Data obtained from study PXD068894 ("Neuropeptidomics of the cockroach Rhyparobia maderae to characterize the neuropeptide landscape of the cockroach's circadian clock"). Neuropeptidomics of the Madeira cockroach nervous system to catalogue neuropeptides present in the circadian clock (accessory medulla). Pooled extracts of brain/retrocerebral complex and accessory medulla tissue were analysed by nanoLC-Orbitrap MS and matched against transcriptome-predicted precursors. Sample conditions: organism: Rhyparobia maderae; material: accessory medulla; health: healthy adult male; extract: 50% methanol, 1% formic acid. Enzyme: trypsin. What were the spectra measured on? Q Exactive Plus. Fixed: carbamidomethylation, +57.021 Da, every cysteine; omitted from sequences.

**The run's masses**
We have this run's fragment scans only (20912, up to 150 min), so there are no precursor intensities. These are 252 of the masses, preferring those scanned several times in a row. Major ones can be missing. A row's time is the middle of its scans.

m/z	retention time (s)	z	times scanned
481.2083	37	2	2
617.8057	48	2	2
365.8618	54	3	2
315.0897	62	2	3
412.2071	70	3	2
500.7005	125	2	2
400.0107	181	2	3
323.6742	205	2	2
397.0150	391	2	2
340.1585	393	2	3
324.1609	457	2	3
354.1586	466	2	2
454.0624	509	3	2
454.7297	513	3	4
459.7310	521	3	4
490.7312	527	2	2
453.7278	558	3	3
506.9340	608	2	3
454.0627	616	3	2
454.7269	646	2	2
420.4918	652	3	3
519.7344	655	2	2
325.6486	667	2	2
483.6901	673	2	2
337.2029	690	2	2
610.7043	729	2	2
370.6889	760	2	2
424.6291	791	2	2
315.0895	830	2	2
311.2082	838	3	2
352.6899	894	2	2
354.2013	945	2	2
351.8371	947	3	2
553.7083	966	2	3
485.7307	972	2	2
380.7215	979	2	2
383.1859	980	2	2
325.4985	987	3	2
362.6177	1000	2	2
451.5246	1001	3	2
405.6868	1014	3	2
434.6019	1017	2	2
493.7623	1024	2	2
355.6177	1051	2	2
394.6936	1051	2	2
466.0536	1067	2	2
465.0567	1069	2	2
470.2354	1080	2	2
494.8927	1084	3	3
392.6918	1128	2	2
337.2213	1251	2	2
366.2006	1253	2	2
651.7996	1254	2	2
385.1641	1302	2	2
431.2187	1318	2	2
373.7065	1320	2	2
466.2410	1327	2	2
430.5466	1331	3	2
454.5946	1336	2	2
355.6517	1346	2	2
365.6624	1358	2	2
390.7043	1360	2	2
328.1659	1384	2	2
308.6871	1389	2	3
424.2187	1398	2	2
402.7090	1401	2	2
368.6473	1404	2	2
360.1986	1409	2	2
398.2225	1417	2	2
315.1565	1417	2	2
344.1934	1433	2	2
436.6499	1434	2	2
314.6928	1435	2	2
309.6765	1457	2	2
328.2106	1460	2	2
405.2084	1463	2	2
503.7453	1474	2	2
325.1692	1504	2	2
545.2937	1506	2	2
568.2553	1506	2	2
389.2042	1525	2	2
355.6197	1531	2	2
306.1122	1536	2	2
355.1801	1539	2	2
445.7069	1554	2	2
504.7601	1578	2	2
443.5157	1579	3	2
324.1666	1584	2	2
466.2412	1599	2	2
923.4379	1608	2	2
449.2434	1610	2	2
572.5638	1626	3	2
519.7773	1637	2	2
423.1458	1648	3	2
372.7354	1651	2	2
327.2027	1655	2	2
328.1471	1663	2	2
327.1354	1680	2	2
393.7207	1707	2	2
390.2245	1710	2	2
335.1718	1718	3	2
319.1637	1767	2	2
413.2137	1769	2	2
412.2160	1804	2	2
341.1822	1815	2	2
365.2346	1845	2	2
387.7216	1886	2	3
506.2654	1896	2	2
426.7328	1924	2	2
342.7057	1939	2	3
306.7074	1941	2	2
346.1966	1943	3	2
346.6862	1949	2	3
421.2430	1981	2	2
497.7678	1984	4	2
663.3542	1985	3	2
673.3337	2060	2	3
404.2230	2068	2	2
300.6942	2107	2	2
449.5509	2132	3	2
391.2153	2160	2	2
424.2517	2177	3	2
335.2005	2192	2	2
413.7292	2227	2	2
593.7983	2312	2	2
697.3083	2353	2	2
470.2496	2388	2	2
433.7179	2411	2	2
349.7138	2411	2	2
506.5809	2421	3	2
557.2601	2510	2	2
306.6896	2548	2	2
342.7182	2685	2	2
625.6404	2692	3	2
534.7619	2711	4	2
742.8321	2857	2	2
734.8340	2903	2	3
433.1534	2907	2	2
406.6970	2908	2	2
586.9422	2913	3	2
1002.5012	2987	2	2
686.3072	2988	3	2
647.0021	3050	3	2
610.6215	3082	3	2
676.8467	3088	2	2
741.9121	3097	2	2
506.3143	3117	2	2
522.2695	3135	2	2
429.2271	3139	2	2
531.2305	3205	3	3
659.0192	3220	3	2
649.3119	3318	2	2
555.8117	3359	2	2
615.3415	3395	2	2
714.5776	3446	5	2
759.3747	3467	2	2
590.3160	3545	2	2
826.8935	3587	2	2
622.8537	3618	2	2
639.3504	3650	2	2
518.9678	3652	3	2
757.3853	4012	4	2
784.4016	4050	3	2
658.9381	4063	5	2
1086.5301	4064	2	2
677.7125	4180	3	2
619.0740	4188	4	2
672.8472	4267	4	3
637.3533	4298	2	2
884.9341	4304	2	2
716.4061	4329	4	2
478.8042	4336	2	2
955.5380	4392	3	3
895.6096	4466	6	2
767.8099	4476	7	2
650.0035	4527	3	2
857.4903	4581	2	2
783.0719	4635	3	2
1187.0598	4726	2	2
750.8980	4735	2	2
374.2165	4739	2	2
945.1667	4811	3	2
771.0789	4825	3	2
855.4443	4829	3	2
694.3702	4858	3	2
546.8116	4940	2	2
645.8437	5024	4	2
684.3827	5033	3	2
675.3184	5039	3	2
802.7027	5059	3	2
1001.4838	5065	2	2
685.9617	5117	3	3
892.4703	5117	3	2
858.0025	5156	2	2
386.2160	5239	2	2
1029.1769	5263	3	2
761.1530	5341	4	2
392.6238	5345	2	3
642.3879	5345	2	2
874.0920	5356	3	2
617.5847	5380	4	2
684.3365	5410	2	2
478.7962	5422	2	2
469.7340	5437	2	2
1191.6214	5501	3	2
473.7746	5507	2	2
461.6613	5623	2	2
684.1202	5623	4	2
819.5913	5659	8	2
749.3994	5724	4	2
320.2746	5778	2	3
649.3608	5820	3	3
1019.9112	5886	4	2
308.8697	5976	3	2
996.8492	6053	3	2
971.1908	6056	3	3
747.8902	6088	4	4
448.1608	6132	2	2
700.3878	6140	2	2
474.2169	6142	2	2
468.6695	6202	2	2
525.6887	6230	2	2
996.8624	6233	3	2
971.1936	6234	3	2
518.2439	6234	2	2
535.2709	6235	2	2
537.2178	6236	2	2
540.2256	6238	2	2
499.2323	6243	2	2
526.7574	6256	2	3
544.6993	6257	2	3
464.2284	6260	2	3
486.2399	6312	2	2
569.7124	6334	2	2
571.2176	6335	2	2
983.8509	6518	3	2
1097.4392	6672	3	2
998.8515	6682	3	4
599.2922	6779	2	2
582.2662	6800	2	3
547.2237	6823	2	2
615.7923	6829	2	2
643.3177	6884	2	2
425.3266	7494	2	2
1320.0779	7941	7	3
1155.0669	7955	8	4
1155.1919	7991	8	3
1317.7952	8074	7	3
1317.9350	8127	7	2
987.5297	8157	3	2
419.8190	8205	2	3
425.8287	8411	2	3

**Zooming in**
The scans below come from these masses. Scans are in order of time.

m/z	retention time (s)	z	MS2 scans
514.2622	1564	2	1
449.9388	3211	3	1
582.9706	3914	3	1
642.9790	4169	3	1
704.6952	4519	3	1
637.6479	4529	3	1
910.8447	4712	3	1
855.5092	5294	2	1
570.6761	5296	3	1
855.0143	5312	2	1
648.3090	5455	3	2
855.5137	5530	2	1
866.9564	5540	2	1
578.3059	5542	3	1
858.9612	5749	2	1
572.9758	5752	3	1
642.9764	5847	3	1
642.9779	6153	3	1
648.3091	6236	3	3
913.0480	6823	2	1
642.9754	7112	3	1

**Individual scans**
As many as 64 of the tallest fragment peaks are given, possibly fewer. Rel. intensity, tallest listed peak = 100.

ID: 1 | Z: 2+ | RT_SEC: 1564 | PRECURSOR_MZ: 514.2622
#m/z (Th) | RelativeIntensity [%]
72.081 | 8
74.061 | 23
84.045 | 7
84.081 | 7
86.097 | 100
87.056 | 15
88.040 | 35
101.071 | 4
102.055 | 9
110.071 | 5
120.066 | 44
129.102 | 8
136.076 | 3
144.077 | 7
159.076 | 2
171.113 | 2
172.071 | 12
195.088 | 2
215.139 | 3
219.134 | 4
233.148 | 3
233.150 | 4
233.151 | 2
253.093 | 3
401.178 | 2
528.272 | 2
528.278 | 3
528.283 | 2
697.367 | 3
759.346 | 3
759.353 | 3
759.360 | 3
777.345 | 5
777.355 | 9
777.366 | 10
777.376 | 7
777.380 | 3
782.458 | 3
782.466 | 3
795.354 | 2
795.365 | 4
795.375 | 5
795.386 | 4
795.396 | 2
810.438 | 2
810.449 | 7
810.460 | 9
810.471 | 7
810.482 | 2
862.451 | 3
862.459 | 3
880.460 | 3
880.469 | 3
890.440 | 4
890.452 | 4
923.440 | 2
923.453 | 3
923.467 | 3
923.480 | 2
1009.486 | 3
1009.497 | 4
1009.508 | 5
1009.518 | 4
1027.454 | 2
What each peak is: 120.066 [y1]; 233.150 [y2]; 528.278 [y5]; 172.071 [b2]; 401.178 [b4]; 795.375 [b8]; 102.055 [y1-H2O]; 215.139 [y2-H2O]; 777.366 [b8-H2O]; 890.452 [b9-H2O]; 87.056 [a1]; 144.077 [a2]; 159.076 [int. GT]; 195.088 [int. HG]; 72.081 [V immonium]; 74.061 [T immonium]; 84.045 [Q-NH3 immonium]; 86.097 [L/I immonium]; 101.071 [Q immonium]; 110.071 [H immonium]
Candidates, best first:
1. NGTQVHGTIT - very strong

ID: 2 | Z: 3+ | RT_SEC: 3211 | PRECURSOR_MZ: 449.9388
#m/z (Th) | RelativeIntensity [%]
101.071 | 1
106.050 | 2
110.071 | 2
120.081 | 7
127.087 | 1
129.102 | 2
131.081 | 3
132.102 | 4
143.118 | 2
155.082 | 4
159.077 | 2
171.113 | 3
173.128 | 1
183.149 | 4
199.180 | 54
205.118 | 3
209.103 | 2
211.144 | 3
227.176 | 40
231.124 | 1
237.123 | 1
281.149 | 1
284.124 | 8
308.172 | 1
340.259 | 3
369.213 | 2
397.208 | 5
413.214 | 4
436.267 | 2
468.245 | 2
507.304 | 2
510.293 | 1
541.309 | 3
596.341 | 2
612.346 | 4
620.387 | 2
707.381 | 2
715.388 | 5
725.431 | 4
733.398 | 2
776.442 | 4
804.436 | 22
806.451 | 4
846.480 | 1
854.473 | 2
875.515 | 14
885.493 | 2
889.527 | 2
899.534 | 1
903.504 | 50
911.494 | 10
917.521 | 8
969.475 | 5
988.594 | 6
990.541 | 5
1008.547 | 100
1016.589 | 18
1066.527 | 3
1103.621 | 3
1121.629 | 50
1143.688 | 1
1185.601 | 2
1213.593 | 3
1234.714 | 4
What each peak is: 106.050 [y1]; 205.118 [y2]; 413.214 [y4]; 541.309 [y5]; 612.346 [y6]; 725.431 [y7]; 854.473 [y8]; 911.494 [y9]; 1008.547 [y10]; 1121.629 [y11]; 1234.714 [y12]; 227.176 [b2]; 340.259 [b3]; 1143.688 [b11]; 990.541 [y10-H2O]; 1103.621 [y11-H2O]; 199.180 [a2]; 127.087 [int. PG-CO]; 143.118 [int. AV-CO]; 155.082 [int. PG]; 171.113 [int. AV]; 183.149 [int. LP-CO]; 209.103 [int. HA]; 211.144 [int. LP]; 284.124 [int. PGE]; 308.172 [int. HAV]; 397.208 [int. LPGE]; 436.267 [int. KHAV]; 468.245 [int. PGELA]; 596.341 [int. PGELAK]; 110.071 [H immonium]
Candidates, best first:
1. LLLPGELAKHAVS - very strong

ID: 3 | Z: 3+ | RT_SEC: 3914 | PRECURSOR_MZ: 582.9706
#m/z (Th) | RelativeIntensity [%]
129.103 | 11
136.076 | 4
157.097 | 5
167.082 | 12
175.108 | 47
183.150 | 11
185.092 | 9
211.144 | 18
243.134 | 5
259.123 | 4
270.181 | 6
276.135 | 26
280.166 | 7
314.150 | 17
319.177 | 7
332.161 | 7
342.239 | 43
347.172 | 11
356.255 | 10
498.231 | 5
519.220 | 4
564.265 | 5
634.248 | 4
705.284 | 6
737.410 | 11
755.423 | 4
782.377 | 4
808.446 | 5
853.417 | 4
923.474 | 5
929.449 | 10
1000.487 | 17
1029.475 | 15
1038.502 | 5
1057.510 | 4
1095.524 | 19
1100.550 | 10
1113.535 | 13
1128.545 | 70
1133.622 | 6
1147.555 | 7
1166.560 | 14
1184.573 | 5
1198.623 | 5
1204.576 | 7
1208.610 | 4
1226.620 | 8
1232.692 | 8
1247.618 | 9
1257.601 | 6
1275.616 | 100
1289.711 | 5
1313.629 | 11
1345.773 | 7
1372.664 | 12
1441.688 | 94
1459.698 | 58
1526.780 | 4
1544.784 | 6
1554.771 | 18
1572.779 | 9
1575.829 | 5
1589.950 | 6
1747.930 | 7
What each peak is: 175.108 [y2]; 276.135 [b3]; 347.172 [b4]; 519.220 [b6]; 634.248 [b7]; 705.284 [b8]; 1029.475 [b11]; 1128.545 [b12]; 1275.616 [b13]; 1372.664 [b14]; 1459.698 [b15]; 1572.779 [b16]; 157.097 [y2-H2O]; 270.181 [y3-H2O]; 1257.601 [b13-H2O]; 1441.688 [b15-H2O]; 1554.771 [b16-H2O]; 319.177 [a4]; 1100.550 [a12]; 1247.618 [a13]; 1544.784 [a16]; 167.082 [int. PS-H2O]; 185.092 [int. PS]; 314.150 [int. FPS-H2O]; 332.161 [int. FPS]
Candidates, best first:
1. AGFAGDDAPRAVFPSIVG - very strong

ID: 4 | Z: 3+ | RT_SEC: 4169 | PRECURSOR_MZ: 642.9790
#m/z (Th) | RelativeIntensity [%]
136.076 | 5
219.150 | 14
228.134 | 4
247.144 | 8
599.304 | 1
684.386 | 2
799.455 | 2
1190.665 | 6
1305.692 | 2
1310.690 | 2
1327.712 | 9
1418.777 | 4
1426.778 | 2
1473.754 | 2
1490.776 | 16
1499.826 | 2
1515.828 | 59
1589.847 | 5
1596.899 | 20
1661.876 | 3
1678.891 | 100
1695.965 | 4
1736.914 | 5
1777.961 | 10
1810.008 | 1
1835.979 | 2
What each peak is: 136.076 [Y immonium]
Candidates, best first:
1. M(+15.99)HGDLMYLFVITAEDR - very weak
2. MHGDLM(+15.99)YLFVITAEDR - very weak
The peaks do not settle the modification site.

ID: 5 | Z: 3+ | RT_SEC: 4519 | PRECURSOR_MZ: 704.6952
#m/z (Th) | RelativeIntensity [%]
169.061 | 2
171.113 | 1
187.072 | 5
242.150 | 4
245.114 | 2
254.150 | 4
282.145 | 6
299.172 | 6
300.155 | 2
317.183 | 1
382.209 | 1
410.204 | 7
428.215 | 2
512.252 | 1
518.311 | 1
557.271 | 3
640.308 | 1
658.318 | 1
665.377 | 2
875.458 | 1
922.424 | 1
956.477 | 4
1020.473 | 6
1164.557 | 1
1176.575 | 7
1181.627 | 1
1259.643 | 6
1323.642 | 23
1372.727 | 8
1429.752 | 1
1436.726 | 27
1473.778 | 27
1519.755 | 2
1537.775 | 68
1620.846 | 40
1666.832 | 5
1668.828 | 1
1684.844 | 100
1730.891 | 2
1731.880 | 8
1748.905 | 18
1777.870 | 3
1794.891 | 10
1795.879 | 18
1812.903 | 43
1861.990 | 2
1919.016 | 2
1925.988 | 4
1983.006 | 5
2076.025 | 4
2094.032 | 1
What each peak is: 1020.473 [y8]; 1176.575 [y9]; 1323.642 [y10]; 1436.726 [y11]; 1537.775 [y12]; 1684.844 [y13]; 1812.903 [y14]; 1925.988 [y15]; 1983.006 [y16]; 187.072 [b2]; 300.155 [b3]; 428.215 [b4]; 956.477 [y8-CH4SO]; 1259.643 [y10-CH4SO]; 1372.727 [y11-CH4SO]; 1473.778 [y12-CH4SO]; 1519.755 [y12-H2O]; 1620.846 [y13-CH4SO]; 1666.832 [y13-H2O]; 1748.905 [y14-CH4SO]; 1794.891 [y14-H2O]; 1795.879 [y14-NH3]; 1861.990 [y15-CH4SO]; 1919.016 [y16-CH4SO]; 169.061 [b2-H2O]; 282.145 [b3-H2O]; 410.204 [b4-H2O]; 557.271 [b5-H2O]; 658.318 [b6-H2O]; 171.113 [int. GL]; 242.150 [int. LQ]; 299.172 [int. GLQ]; 518.311 [int. TLFR]
Candidates, best first:
1. EGLQFTLFRPFNWM(+15.99)GPR - very strong

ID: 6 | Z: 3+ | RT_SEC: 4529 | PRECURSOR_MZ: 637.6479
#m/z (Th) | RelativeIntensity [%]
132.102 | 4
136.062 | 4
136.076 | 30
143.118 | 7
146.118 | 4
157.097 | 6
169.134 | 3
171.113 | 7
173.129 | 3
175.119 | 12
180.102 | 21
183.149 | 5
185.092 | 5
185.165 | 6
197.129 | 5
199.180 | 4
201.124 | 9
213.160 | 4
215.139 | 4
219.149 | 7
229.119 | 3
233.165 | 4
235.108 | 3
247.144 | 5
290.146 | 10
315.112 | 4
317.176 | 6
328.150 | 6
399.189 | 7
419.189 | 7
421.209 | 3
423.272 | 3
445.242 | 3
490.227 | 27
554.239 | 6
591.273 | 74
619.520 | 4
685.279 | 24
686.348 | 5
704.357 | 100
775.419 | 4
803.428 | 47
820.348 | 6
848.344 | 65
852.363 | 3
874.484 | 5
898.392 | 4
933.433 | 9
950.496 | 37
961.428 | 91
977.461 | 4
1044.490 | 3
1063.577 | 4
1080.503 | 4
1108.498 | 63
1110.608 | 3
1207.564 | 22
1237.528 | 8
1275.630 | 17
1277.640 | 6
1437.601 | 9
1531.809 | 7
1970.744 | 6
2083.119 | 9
What each peak is: 175.119 [y1]; 290.146 [y2]; 419.189 [y3]; 490.227 [y4]; 591.273 [y5]; 704.357 [y6]; 803.428 [y7]; 950.496 [y8]; 1063.577 [y9]; 554.239 [b5]; 685.279 [b6]; 848.344 [b7]; 961.428 [b8]; 1108.498 [b9]; 1207.564 [b10]; 686.348 [y6-H2O]; 820.348 [a7]; 933.433 [a8]; 1080.503 [a9]; 185.165 [int. VI-CO]; 197.129 [int. IT-H2O]; 201.124 [int. DL-CO]; 213.160 [int. VI]; 215.139 [int. IT]; 219.149 [int. FV-CO]; 229.119 [int. DL]; 247.144 [int. FV]; 136.076 [Y immonium]
Candidates, best first:
1. MHGDLMYLFVITAEDR - very strong

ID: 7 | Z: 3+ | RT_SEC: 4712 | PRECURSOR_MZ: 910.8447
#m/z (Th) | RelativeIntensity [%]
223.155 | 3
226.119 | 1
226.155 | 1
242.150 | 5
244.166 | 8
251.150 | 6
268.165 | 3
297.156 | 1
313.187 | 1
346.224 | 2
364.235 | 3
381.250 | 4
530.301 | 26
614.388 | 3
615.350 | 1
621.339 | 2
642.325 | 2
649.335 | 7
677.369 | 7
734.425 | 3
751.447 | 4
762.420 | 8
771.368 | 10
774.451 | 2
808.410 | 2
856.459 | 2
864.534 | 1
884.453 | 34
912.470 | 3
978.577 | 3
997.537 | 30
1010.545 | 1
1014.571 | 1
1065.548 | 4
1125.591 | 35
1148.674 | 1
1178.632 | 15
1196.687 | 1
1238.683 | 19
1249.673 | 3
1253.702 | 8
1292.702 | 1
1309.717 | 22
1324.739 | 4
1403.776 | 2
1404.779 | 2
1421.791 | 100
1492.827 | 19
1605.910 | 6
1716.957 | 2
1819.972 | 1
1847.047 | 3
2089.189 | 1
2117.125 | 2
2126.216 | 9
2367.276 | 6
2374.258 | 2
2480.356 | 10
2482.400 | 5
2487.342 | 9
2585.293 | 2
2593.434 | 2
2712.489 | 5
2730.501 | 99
What each peak is: 244.166 [y2]; 614.388 [y6]; 751.447 [y7]; 864.534 [y8]; 978.577 [y9]; 1196.687 [y11]; 1253.702 [y12]; 1324.739 [y13]; 1421.791 [y14]; 1492.827 [y15]; 1605.910 [y16]; 1847.047 [y18]; 2089.189 [y20]; 251.150 [b2]; 364.235 [b3]; 226.155 [y2-H2O]; 734.425 [y7-NH3]; 1403.776 [y14-H2O]; 1716.957 [y17-NH3]; 346.224 [b3-H2O]; 223.155 [a2]; 226.119 [int. PAG]; 297.156 [int. APAG]; 313.187 [int. QLA]; 1404.779 [y14-H2O iso1]
Candidates, best first:
1. HLICDEILQLAPAGAFNLHGSLLPK with an M+3 precursor - very strong

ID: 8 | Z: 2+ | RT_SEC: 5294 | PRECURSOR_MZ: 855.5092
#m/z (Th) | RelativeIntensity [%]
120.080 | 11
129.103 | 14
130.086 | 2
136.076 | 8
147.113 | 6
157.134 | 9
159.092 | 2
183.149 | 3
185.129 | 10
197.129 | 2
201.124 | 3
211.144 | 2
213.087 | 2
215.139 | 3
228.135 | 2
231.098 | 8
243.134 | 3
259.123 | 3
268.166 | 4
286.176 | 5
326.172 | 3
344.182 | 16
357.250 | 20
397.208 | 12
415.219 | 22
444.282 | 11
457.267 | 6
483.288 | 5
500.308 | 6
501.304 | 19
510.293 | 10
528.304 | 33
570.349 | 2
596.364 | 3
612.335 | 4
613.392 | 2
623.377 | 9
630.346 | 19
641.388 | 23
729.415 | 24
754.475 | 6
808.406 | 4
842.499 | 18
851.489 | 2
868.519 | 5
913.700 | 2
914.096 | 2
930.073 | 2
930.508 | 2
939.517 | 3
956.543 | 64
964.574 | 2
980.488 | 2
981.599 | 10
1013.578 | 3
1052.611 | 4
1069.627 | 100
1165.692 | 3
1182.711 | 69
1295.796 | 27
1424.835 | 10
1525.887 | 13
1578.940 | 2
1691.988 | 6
What each peak is: 147.113 [y1]; 357.250 [y3]; 444.282 [y4]; 501.304 [y5]; 630.346 [y6]; 729.415 [y7]; 842.499 [y8]; 956.543 [y9]; 1069.627 [y10]; 1182.711 [y11]; 1295.796 [y12]; 1424.835 [y13]; 1525.887 [y14]; 185.129 [b2]; 286.176 [b3]; 415.219 [b4]; 528.304 [b5]; 641.388 [b6]; 754.475 [b7]; 868.519 [b8]; 981.599 [b9]; 129.103 [y1-H2O]; 130.086 [y1-NH3]; 483.288 [y5-H2O]; 612.335 [y6-H2O]; 939.517 [y9-NH3]; 1165.692 [y11-NH3]; 268.166 [b3-H2O]; 397.208 [b4-H2O]; 510.293 [b5-H2O]; 623.377 [b6-H2O]; 851.489 [b8-NH3]; 964.574 [b9-NH3]; 157.134 [a2]; 500.308 [a5]; 613.392 [a6]; 183.149 [int. PI-CO]; 197.129 [int. IT-H2O]; 211.144 [int. PI]; 213.087 [int. TQ(+0.98)-H2O]; 215.139 [int. IT]; 228.135 [int. LN]; 231.098 [int. TQ(+0.98)]; 243.134 [int. Q(+0.98)L]; 326.172 [int. ITQ(+0.98)-H2O]; 344.182 [int. ITQ(+0.98)]; 457.267 [int. ITQ(+0.98)L]
Candidates, best first:
1. AITQ(+0.98)LILNLVEGSPIK - very strong

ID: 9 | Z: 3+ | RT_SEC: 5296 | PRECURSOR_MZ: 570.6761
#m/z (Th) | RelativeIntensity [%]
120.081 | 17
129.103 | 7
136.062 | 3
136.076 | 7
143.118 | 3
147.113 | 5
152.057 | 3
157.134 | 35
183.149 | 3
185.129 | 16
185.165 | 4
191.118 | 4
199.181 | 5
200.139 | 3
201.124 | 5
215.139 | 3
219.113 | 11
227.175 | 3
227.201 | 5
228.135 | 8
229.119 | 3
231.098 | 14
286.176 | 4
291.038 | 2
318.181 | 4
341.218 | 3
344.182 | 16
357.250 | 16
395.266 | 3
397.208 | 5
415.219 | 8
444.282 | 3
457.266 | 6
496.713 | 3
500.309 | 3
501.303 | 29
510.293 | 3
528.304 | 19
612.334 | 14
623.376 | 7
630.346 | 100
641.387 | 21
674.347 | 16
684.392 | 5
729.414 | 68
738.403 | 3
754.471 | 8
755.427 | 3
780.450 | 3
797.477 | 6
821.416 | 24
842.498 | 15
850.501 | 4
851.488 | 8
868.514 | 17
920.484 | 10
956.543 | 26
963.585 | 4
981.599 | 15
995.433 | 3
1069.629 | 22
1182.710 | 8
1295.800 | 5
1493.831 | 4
Same neutral mass as scan 8, at another charge and at about the same time. Shared peaks include that scan's y5, y6, y7, y8, y9, y10, y11 and y12.
What each peak is: 147.113 [y1]; 357.250 [y3]; 444.282 [y4]; 501.303 [y5]; 630.346 [y6]; 729.414 [y7]; 842.498 [y8]; 956.543 [y9]; 1069.629 [y10]; 1182.710 [y11]; 1295.800 [y12]; 185.129 [b2]; 286.176 [b3]; 415.219 [b4]; 528.304 [b5]; 641.387 [b6]; 754.471 [b7]; 868.514 [b8]; 981.599 [b9]; 129.103 [y1-H2O]; 612.334 [y6-H2O]; 397.208 [b4-H2O]; 510.293 [b5-H2O]; 623.376 [b6-H2O]; 850.501 [b8-H2O]; 851.488 [b8-NH3]; 963.585 [b9-H2O]; 157.134 [a2]; 500.309 [a5]; 199.181 [int. LI-CO]; 200.139 [int. LN-CO]; 201.124 [int. VE-CO]; 215.139 [int. IT]; 227.175 [int. LI]; 228.135 [int. LN]; 229.119 [int. VE]; 231.098 [int. TQ(+0.98)]; 341.218 [int. ILN]; 344.182 [int. ITQ(+0.98)]; 457.266 [int. ITQ(+0.98)L]
Candidates, best first:
1. AITQ(+0.98)LILNLVEGSPIK - very strong

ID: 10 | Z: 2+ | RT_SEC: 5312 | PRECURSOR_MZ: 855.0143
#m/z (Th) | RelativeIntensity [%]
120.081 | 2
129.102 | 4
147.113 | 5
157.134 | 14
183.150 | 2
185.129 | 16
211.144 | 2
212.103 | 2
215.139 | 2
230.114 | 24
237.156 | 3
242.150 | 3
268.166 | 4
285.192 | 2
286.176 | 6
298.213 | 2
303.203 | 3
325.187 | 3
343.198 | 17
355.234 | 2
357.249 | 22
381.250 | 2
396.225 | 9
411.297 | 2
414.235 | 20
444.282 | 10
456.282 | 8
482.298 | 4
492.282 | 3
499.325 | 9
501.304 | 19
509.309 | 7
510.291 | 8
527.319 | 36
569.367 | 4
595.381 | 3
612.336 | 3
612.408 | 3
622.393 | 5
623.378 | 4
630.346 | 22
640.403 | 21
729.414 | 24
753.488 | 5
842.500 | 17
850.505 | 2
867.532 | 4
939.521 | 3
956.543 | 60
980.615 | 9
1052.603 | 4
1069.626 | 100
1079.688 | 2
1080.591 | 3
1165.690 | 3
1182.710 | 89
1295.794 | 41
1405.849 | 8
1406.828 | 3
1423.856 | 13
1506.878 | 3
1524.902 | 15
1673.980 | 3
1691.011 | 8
Compared with scan 8, this peptide measures about 0.99 Da lighter. Shared peaks include scan 8's y5, y6, y7, y8, y9, y10, y11 and y12. Shifted by that mass: that scan's b4 to 414.235, b5 to 527.319, b6 to 640.403, b7 to 753.488, b8 to 867.532.
What each peak is: 147.113 [y1]; 357.249 [y3]; 444.282 [y4]; 501.304 [y5]; 630.346 [y6]; 729.414 [y7]; 842.500 [y8]; 956.543 [y9]; 1069.626 [y10]; 1182.710 [y11]; 1295.794 [y12]; 1423.856 [y13]; 1524.902 [y14]; 185.129 [b2]; 286.176 [b3]; 414.235 [b4]; 527.319 [b5]; 640.403 [b6]; 753.488 [b7]; 867.532 [b8]; 980.615 [b9]; 1079.688 [b10]; 129.102 [y1-H2O]; 612.336 [y6-H2O]; 939.521 [y9-NH3]; 1052.603 [y10-NH3]; 1165.690 [y11-NH3]; 1405.849 [y13-H2O]; 1406.828 [y13-NH3]; 1506.878 [y14-H2O]; 268.166 [b3-H2O]; 396.225 [b4-H2O]; 509.309 [b5-H2O]; 510.291 [b5-NH3]; 622.393 [b6-H2O]; 623.378 [b6-NH3]; 850.505 [b8-NH3]; 157.134 [a2]; 499.325 [a5]; 612.408 [a6]; 183.150 [int. PI-CO]; 211.144 [int. PI]; 212.103 [int. TQ-H2O]; 215.139 [int. IT]; 230.114 [int. TQ]; 242.150 [int. QL]; 325.187 [int. ITQ-H2O]; 343.198 [int. ITQ]; 355.234 [int. QLI]; 456.282 [int. ITQL]
Candidates, best first:
1. AITQLILNLVEGSPIK - very strong

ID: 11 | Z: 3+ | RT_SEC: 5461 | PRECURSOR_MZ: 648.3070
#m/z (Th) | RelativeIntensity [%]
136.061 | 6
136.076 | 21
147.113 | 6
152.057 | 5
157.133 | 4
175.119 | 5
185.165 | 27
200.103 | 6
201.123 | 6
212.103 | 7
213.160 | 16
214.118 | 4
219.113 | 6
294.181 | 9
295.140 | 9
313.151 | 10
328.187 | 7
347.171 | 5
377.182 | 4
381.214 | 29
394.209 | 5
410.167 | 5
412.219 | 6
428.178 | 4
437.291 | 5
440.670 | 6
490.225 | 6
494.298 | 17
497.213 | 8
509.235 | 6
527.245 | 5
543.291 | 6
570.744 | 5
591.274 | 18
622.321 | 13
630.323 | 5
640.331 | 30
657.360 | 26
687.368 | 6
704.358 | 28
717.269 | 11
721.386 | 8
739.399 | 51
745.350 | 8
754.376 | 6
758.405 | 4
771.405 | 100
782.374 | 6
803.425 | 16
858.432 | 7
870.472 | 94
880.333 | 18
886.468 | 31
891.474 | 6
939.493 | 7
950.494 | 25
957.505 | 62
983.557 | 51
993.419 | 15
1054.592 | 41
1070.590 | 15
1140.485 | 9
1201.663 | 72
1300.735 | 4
Against scan 6, this peptide measures about 31.98 Da heavier. Shared peaks include scan 6's y1, y4, y5, y6, y7 and y8. Moved by the same mass: that scan's b6 to 717.269, b7 to 880.333, b8 to 993.419, b9 to 1140.485.
What each peak is: 175.119 [y1]; 490.225 [y4]; 591.274 [y5]; 704.358 [y6]; 803.425 [y7]; 950.494 [y8]; 717.269 [b6]; 880.333 [b7]; 440.670 [b7 2+]; 993.419 [b8]; 497.213 [b8 2+]; 1140.485 [b9]; 570.744 [b9 2+]; 136.076 [Y immonium]
Candidates, best first:
1. M(+15.99)HGDLM(+15.99)YLFVITAEDR - strong

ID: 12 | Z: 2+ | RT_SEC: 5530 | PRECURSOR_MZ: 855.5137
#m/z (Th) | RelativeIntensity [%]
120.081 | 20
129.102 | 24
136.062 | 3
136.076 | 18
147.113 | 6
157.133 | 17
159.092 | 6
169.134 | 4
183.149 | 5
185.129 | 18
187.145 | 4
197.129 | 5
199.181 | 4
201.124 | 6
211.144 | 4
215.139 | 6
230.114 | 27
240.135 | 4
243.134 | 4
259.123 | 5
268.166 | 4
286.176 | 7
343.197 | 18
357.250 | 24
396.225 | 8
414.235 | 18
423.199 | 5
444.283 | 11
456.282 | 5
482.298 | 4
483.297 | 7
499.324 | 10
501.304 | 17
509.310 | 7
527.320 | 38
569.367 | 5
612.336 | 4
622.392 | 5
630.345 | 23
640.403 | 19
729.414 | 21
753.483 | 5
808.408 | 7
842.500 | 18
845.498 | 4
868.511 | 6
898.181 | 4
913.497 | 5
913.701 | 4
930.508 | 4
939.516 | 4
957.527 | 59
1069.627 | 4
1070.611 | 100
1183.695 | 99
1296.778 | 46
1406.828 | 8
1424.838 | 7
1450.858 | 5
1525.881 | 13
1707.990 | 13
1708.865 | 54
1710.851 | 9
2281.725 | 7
Same neutral mass as scan 9, in a different charge state, but 4 min later. A modification may sit on another residue here, which would move the fragments between the two sites. Recurring here: that scan's b8, y1, y3, y4, y5, y6, y7 and y8.
What each peak is: 147.113 [y1]; 357.250 [y3]; 444.283 [y4]; 501.304 [y5]; 630.345 [y6]; 729.414 [y7]; 842.500 [y8]; 957.527 [y9]; 1070.611 [y10]; 1183.695 [y11]; 1296.778 [y12]; 1424.838 [y13]; 1525.881 [y14]; 185.129 [b2]; 286.176 [b3]; 414.235 [b4]; 527.320 [b5]; 640.403 [b6]; 753.483 [b7]; 868.511 [b8]; 129.102 [y1-H2O]; 483.297 [y5-H2O]; 612.336 [y6-H2O]; 939.516 [y9-H2O]; 1406.828 [y13-H2O]; 268.166 [b3-H2O]; 396.225 [b4-H2O]; 509.310 [b5-H2O]; 622.392 [b6-H2O]; 157.133 [a2]; 499.324 [a5]; 183.149 [int. PI-CO]; 187.145 [int. IT-CO]; 197.129 [int. IT-H2O]; 211.144 [int. PI]; 215.139 [int. IT]; 230.114 [int. TQ]; 343.197 [int. ITQ]; 456.282 [int. ITQL]
Candidates, best first:
1. AITQLILN(+0.98)LVEGSPIK - very strong

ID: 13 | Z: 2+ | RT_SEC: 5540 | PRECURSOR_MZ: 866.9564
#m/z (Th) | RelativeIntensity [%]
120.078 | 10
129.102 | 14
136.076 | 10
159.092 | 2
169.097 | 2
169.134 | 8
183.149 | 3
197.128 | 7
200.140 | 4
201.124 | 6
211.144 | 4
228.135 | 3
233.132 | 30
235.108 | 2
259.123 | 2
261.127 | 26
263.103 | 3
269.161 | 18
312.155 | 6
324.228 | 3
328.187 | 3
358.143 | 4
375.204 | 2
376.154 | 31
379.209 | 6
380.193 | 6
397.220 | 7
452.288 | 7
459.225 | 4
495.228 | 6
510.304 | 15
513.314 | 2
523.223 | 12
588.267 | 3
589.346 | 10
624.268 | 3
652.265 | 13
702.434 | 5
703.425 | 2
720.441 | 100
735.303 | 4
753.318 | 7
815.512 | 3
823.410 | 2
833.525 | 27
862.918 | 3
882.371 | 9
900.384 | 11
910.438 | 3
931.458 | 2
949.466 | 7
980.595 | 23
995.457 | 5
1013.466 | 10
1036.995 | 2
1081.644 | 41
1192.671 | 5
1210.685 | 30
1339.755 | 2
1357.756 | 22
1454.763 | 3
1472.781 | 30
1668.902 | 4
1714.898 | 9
What each peak is: 269.161 [y2]; 397.220 [y3]; 510.304 [y4]; 720.441 [y6]; 833.525 [y7]; 980.595 [y8]; 1081.644 [y9]; 1210.685 [y10]; 1357.756 [y11]; 1472.781 [y12]; 261.127 [b2]; 376.154 [b3]; 523.223 [b4]; 652.265 [b5]; 753.318 [b6]; 900.384 [b7]; 1013.466 [b8]; 379.209 [y3-H2O]; 380.193 [y3-NH3]; 1192.671 [y10-H2O]; 1339.755 [y11-H2O]; 1454.763 [y12-H2O]; 197.128 [b2-CH4SO]; 312.155 [b3-CH4SO]; 358.143 [b3-H2O]; 459.225 [b4-CH4SO]; 588.267 [b5-CH4SO]; 735.303 [b6-H2O]; 882.371 [b7-H2O]; 949.466 [b8-CH4SO]; 995.457 [b8-H2O]; 233.132 [a2]; 495.228 [a4]; 624.268 [a5]; 183.149 [int. LP-CO]; 211.144 [int. LP]; 235.108 [int. DF-CO]; 263.103 [int. DF]; 324.228 [int. LPI]; 452.288 [int. PILQ]; 589.346 [int. PILQH]
Candidates, best first:
1. M(+15.99)LDFETFLPILQHI - very strong

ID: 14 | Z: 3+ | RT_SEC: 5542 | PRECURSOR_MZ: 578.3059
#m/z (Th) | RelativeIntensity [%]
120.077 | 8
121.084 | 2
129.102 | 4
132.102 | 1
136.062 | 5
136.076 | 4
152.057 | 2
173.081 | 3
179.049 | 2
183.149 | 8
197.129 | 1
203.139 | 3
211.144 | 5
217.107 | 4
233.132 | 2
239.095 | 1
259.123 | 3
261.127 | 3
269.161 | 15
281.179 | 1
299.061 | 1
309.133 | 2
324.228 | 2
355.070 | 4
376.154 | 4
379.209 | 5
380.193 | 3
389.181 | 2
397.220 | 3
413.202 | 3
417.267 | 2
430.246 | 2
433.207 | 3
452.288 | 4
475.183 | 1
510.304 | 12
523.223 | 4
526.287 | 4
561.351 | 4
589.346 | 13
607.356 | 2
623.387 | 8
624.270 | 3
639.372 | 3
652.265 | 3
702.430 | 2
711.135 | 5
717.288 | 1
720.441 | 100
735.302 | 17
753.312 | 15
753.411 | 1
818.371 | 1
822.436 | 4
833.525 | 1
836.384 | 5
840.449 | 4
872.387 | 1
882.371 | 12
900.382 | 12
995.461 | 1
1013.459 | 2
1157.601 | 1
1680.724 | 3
The same neutral mass as scan 13, in a different charge state and at about the same time. Shared peaks include scan 13's b6, b7, b8, y2, y3, y4, y6 and y7.
What each peak is: 132.102 [y1]; 269.161 [y2]; 397.220 [y3]; 510.304 [y4]; 623.387 [y5]; 720.441 [y6]; 833.525 [y7]; 417.267 [y7 2+]; 261.127 [b2]; 376.154 [b3]; 523.223 [b4]; 652.265 [b5]; 753.312 [b6]; 900.382 [b7]; 1013.459 [b8]; 379.209 [y3-H2O]; 380.193 [y3-NH3]; 197.129 [b2-CH4SO]; 735.302 [b6-H2O]; 836.384 [b7-CH4SO]; 882.371 [b7-H2O]; 995.461 [b8-H2O]; 233.132 [a2]; 624.270 [a5]; 872.387 [a7]; 183.149 [int. LP-CO]; 211.144 [int. LP]; 324.228 [int. LPI]; 452.288 [int. PILQ]; 589.346 [int. PILQH]
Candidates, best first:
1. M(+15.99)LDFETFLPILQHI - very strong

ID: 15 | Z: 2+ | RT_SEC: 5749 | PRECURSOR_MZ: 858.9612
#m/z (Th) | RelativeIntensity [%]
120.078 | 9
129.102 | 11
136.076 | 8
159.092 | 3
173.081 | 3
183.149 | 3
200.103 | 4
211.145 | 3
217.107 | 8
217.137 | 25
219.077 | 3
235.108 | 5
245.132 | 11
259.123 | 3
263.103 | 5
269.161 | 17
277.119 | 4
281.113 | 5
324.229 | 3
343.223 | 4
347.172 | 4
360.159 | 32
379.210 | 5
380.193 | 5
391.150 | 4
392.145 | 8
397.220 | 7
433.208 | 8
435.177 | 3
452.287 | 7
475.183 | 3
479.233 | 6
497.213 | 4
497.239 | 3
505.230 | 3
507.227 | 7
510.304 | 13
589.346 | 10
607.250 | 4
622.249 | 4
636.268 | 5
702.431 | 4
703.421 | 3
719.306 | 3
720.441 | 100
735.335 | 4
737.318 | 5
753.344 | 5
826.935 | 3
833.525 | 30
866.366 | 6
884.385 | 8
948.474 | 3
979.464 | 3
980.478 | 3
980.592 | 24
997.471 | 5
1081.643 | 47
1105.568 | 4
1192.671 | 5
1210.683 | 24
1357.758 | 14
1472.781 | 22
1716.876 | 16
Relative to scan 14, this peptide measures about 15.99 Da lighter. Shared peaks include that scan's y2, y3, y4, y6 and y7. Shifted by that mass: that scan's b2 to 245.132, b3 to 360.159, b4 to 507.227, b5 to 636.268, b6 to 737.318.
What each peak is: 269.161 [y2]; 397.220 [y3]; 510.304 [y4]; 720.441 [y6]; 833.525 [y7]; 980.592 [y8]; 1081.643 [y9]; 1210.683 [y10]; 1357.758 [y11]; 1472.781 [y12]; 245.132 [b2]; 360.159 [b3]; 507.227 [b4]; 636.268 [b5]; 737.318 [b6]; 884.385 [b7]; 997.471 [b8]; 379.210 [y3-H2O]; 380.193 [y3-NH3]; 703.421 [y6-NH3]; 1192.671 [y10-H2O]; 719.306 [b6-H2O]; 979.464 [b8-H2O]; 217.137 [a2]; 479.233 [a4]; 183.149 [int. LP-CO]; 211.145 [int. LP]; 235.108 [int. DF-CO]; 263.103 [int. DF]; 277.119 [int. FE]; 324.229 [int. LPI]; 392.145 [int. DFE]; 452.287 [int. PILQ]; 505.230 [int. LDFE]; 589.346 [int. PILQH]
Candidates, best first:
1. MLDFETFLPILQHI - very strong

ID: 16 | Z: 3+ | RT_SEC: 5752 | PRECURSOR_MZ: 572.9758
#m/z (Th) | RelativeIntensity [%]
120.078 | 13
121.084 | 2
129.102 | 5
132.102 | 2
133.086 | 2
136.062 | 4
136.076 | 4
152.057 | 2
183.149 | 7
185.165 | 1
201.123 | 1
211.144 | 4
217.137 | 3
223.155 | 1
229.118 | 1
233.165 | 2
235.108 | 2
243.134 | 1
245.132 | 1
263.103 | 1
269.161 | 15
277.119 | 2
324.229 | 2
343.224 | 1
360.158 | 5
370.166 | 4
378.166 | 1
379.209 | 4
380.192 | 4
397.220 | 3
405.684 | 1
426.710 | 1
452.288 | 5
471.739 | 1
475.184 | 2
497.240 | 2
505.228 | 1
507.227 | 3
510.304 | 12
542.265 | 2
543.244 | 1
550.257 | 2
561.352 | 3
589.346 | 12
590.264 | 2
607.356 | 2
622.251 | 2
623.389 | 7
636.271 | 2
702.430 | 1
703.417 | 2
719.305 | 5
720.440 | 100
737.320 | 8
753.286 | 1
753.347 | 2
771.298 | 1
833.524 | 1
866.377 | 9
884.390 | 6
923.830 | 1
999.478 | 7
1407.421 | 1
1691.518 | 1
Same neutral mass as scan 15, at another charge and at about the same time. Recurring here: that scan's b5, b6, b7, y2, y3, y4, y6 and y7.
What each peak is: 132.102 [y1]; 269.161 [y2]; 397.220 [y3]; 510.304 [y4]; 623.389 [y5]; 720.440 [y6]; 833.524 [y7]; 245.132 [b2]; 360.158 [b3]; 507.227 [b4]; 636.271 [b5]; 737.320 [b6]; 884.390 [b7]; 379.209 [y3-H2O]; 380.192 [y3-NH3]; 703.417 [y6-NH3]; 719.305 [b6-H2O]; 866.377 [b7-H2O]; 217.137 [a2]; 183.149 [int. LP-CO]; 201.123 [int. LD-CO]; 211.144 [int. LP]; 229.118 [int. LD]; 235.108 [int. DF-CO]; 263.103 [int. DF]; 277.119 [int. FE]; 324.229 [int. LPI]; 378.166 [int. FET]; 452.288 [int. PILQ]; 505.228 [int. LDFE]; 589.346 [int. PILQH]
Candidates, best first:
1. MLDFETFLPILQHI - very strong

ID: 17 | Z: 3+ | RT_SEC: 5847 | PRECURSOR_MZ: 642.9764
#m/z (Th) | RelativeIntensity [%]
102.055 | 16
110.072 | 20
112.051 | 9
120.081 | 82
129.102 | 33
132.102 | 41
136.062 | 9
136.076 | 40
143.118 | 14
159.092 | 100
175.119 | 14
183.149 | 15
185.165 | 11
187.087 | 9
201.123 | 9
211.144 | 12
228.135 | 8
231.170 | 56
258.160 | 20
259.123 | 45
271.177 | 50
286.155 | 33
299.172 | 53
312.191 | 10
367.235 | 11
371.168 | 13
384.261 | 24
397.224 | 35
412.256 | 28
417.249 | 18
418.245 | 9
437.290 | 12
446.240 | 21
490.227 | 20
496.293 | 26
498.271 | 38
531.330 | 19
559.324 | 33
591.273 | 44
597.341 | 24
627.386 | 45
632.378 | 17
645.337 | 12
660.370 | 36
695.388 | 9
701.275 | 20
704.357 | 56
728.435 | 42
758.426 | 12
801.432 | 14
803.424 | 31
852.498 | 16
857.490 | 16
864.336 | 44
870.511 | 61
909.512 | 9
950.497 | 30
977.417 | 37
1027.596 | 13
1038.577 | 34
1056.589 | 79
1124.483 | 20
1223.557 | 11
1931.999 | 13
Compared with scan 11, the neutral mass is about 15.99 Da lighter. The peaks in common include scan 11's y1, y4, y5, y6, y7 and y8. Shifted by that mass: scan 11's b6 to 701.275, b7 to 864.336, b8 to 977.417, b9 to 1124.483.
What each peak is: 175.119 [y1]; 490.227 [y4]; 591.273 [y5]; 704.357 [y6]; 803.424 [y7]; 950.497 [y8]; 701.275 [b6]; 864.336 [b7]; 977.417 [b8]; 1124.483 [b9]; 1223.557 [b10]; 102.055 [E immonium]; 110.072 [H immonium]; 120.081 [F immonium]; 136.076 [Y immonium]
Candidates, best first:
1. MHGDLM(+15.99)YLFVITAEDR - weak
2. M(+15.99)HGDLMYLFVITAEDR - weak
The peaks do not settle the modification site.

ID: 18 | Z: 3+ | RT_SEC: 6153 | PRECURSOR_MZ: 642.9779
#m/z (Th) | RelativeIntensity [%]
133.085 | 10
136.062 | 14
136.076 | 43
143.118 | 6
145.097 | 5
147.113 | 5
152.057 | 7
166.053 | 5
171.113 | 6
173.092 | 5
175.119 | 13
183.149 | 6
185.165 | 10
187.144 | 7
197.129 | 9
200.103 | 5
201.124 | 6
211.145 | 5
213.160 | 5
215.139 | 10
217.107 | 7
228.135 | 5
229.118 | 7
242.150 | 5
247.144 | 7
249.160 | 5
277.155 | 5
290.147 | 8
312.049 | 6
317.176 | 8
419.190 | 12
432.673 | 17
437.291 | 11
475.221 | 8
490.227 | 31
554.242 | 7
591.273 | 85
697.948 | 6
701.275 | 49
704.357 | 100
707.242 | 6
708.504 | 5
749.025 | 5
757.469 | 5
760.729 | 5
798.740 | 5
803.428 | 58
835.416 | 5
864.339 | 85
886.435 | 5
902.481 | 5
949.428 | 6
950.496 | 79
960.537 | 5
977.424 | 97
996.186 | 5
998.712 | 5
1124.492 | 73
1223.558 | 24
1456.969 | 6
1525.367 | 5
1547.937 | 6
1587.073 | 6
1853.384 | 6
Relative to scan 11, this peptide measures about 15.99 Da lighter. Shared peaks include scan 11's y1, y4, y5, y6, y7 and y8. Shifted by that mass, divided by the ion's charge: that scan's b6 to 701.275, b7 to 864.339, b7 2+ to 432.673, b8 to 977.424, b9 to 1124.492.
What each peak is: 175.119 [y1]; 290.147 [y2]; 419.190 [y3]; 490.227 [y4]; 591.273 [y5]; 704.357 [y6]; 803.428 [y7]; 950.496 [y8]; 554.242 [b5]; 701.275 [b6]; 864.339 [b7]; 432.673 [b7 2+]; 977.424 [b8]; 1124.492 [b9]; 1223.558 [b10]; 949.428 [a8]; 145.097 [int. TA-CO]; 173.092 [int. TA]; 185.165 [int. VI-CO]; 187.144 [int. IT-CO]; 197.129 [int. IT-H2O]; 201.124 [int. DL-CO]; 213.160 [int. VI]; 215.139 [int. IT]; 229.118 [int. DL]; 247.144 [int. FV]; 249.160 [int. YL-CO]; 277.155 [int. YL]; 136.076 [Y immonium]
Candidates, best first:
1. MHGDLM(+15.99)YLFVITAEDR - strong
2. M(+15.99)HGDLMYLFVITAEDR - very weak
The peaks do not settle the modification site.

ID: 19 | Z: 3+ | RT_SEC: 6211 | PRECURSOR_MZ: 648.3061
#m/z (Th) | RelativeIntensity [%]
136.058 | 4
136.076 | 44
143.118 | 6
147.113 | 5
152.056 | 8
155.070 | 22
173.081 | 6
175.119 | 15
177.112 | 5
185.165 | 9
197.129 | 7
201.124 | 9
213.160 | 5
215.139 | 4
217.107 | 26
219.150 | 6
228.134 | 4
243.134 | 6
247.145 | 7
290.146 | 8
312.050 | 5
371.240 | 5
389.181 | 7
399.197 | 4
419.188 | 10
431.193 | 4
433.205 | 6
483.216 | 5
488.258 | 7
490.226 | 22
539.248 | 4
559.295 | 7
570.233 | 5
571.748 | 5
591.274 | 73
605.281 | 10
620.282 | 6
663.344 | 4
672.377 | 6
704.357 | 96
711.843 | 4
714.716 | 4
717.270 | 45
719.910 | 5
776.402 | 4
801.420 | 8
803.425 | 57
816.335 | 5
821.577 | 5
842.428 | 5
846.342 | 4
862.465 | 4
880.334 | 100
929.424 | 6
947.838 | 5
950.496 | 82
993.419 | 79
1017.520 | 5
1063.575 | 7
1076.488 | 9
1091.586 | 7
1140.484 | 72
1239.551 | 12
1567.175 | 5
Same precursor as scan 11, but 13 min later. The peaks in common include scan 11's b8, b9, y1, y4, y5, y6, y7 and y8.
What each peak is: 175.119 [y1]; 290.146 [y2]; 419.188 [y3]; 490.226 [y4]; 591.274 [y5]; 704.357 [y6]; 803.425 [y7]; 950.496 [y8]; 1063.575 [y9]; 570.233 [b5]; 717.270 [b6]; 880.334 [b7]; 993.419 [b8]; 1140.484 [b9]; 1239.551 [b10]; 620.282 [b10 2+]; 816.335 [b7-CH4SO]; 929.424 [b8-CH4SO]; 1076.488 [b9-CH4SO]; 185.165 [int. VI-CO]; 197.129 [int. IT-H2O]; 213.160 [int. VI]; 215.139 [int. IT]; 219.150 [int. FV-CO]; 247.145 [int. FV]; 136.076 [Y immonium]
Candidates, best first:
1. M(+15.99)HGDLM(+15.99)YLFVITAEDR - very strong

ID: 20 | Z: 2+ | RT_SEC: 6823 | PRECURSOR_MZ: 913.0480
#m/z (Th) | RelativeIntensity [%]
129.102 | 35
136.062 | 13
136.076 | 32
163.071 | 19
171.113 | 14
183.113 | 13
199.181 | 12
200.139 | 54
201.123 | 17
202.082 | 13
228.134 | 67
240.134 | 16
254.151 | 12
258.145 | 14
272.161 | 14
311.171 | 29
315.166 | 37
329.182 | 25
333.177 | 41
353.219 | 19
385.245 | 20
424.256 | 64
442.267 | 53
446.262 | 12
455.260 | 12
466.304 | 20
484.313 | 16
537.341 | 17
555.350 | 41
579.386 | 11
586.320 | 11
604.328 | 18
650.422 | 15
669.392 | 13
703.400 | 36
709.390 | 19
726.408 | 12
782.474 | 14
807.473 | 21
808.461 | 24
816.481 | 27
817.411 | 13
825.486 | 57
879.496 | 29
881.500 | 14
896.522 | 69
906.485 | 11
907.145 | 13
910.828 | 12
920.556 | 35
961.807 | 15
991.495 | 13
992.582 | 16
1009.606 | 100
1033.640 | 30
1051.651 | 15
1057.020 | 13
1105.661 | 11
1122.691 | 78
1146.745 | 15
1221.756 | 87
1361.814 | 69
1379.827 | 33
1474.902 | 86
What each peak is: 163.071 [y2]; 333.177 [y4]; 446.262 [y5]; 604.328 [y7]; 703.400 [y8]; 816.481 [y9]; 228.134 [b2]; 329.182 [b3]; 442.267 [b4]; 555.350 [b5]; 669.392 [b6]; 726.408 [b7]; 825.486 [b8]; 896.522 [b9]; 1009.606 [b10]; 1122.691 [b11]; 1221.756 [b12]; 1379.827 [b14]; 202.082 [y3-H2O]; 315.166 [y4-H2O]; 586.320 [y7-H2O]; 311.171 [b3-H2O]; 424.256 [b4-H2O]; 537.341 [b5-H2O]; 709.390 [b7-NH3]; 807.473 [b8-H2O]; 808.461 [b8-NH3]; 879.496 [b9-NH3]; 992.582 [b10-NH3]; 1105.661 [b11-NH3]; 1361.814 [b14-H2O]; 1474.902 [b15-H2O]; 200.139 [a2]; 171.113 [int. VA]; 240.134 [int. VGT-H2O]; 254.151 [int. GTI-H2O]; 258.145 [int. VGT]; 272.161 [int. GTI]; 385.245 [int. GTII]
Candidates, best first:
1. NITLLNGVAIIVGTIIGSG - very strong

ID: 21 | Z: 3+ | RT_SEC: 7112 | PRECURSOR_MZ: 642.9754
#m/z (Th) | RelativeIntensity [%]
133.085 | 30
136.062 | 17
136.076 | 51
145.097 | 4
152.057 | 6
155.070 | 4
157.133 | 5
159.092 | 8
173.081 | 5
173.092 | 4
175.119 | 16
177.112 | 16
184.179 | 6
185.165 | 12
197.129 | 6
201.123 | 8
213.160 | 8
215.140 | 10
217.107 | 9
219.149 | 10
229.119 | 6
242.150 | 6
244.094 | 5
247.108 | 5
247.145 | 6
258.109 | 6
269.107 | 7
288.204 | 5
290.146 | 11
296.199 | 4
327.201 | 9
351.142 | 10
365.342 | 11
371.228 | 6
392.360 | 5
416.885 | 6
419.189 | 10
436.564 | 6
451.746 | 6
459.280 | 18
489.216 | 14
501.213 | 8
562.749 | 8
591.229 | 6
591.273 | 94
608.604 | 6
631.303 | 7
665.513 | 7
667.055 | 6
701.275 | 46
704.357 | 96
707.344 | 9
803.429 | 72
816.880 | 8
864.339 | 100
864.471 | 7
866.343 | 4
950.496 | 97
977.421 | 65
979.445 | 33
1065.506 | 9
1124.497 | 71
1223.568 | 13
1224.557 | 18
The same precursor as scan 18, but 16 min later. The peaks in common include scan 18's b10, y1, y2, y3, y5, y6, y7 and y8.
What each peak is: 175.119 [y1]; 290.146 [y2]; 419.189 [y3]; 591.273 [y5]; 704.357 [y6]; 803.429 [y7]; 950.496 [y8]; 269.107 [b2]; 701.275 [b6]; 351.142 [b6 2+]; 864.339 [b7]; 977.421 [b8]; 489.216 [b8 2+]; 1124.497 [b9]; 562.749 [b9 2+]; 1223.568 [b10]; 145.097 [int. TA-CO]; 173.092 [int. TA]; 185.165 [int. VI-CO]; 197.129 [int. IT-H2O]; 201.123 [int. DL-CO]; 213.160 [int. VI]; 215.140 [int. IT]; 219.149 [int. FV-CO]; 229.119 [int. DL]; 247.145 [int. FV]; 136.076 [Y immonium]
Candidates, best first:
1. MHGDLM(+15.99)YLFVITAEDR - strong
2. M(+15.99)HGDLMYLFVITAEDR - very weak
The peaks do not settle the modification site.

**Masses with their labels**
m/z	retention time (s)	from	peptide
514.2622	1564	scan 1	NGTQVHGTIT
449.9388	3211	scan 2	LLLPGELAKHAVS
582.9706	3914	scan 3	AGFAGDDAPRAVFPSIVG
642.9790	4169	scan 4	M(+15.99)HGDLMYLFVITAEDR (only a guess)
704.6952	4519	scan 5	EGLQFTLFRPFNWM(+15.99)GPR
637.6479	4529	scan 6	MHGDLMYLFVITAEDR
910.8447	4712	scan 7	HLICDEILQLAPAGAFNLHGSLLPK with an M+3 precursor
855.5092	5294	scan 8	AITQ(+0.98)LILNLVEGSPIK
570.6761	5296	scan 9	AITQ(+0.98)LILNLVEGSPIK
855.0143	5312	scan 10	AITQLILNLVEGSPIK
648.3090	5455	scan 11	M(+15.99)HGDLM(+15.99)YLFVITAEDR
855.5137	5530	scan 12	AITQLILN(+0.98)LVEGSPIK
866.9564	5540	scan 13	M(+15.99)LDFETFLPILQHI
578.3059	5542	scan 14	M(+15.99)LDFETFLPILQHI
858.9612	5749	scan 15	MLDFETFLPILQHI
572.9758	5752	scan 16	MLDFETFLPILQHI
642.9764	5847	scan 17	MHGDLM(+15.99)YLFVITAEDR (site uncertain)
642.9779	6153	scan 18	MHGDLM(+15.99)YLFVITAEDR (site uncertain)
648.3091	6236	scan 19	M(+15.99)HGDLM(+15.99)YLFVITAEDR
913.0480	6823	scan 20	NITLLNGVAIIVGTIIGSG
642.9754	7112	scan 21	MHGDLM(+15.99)YLFVITAEDR (site uncertain)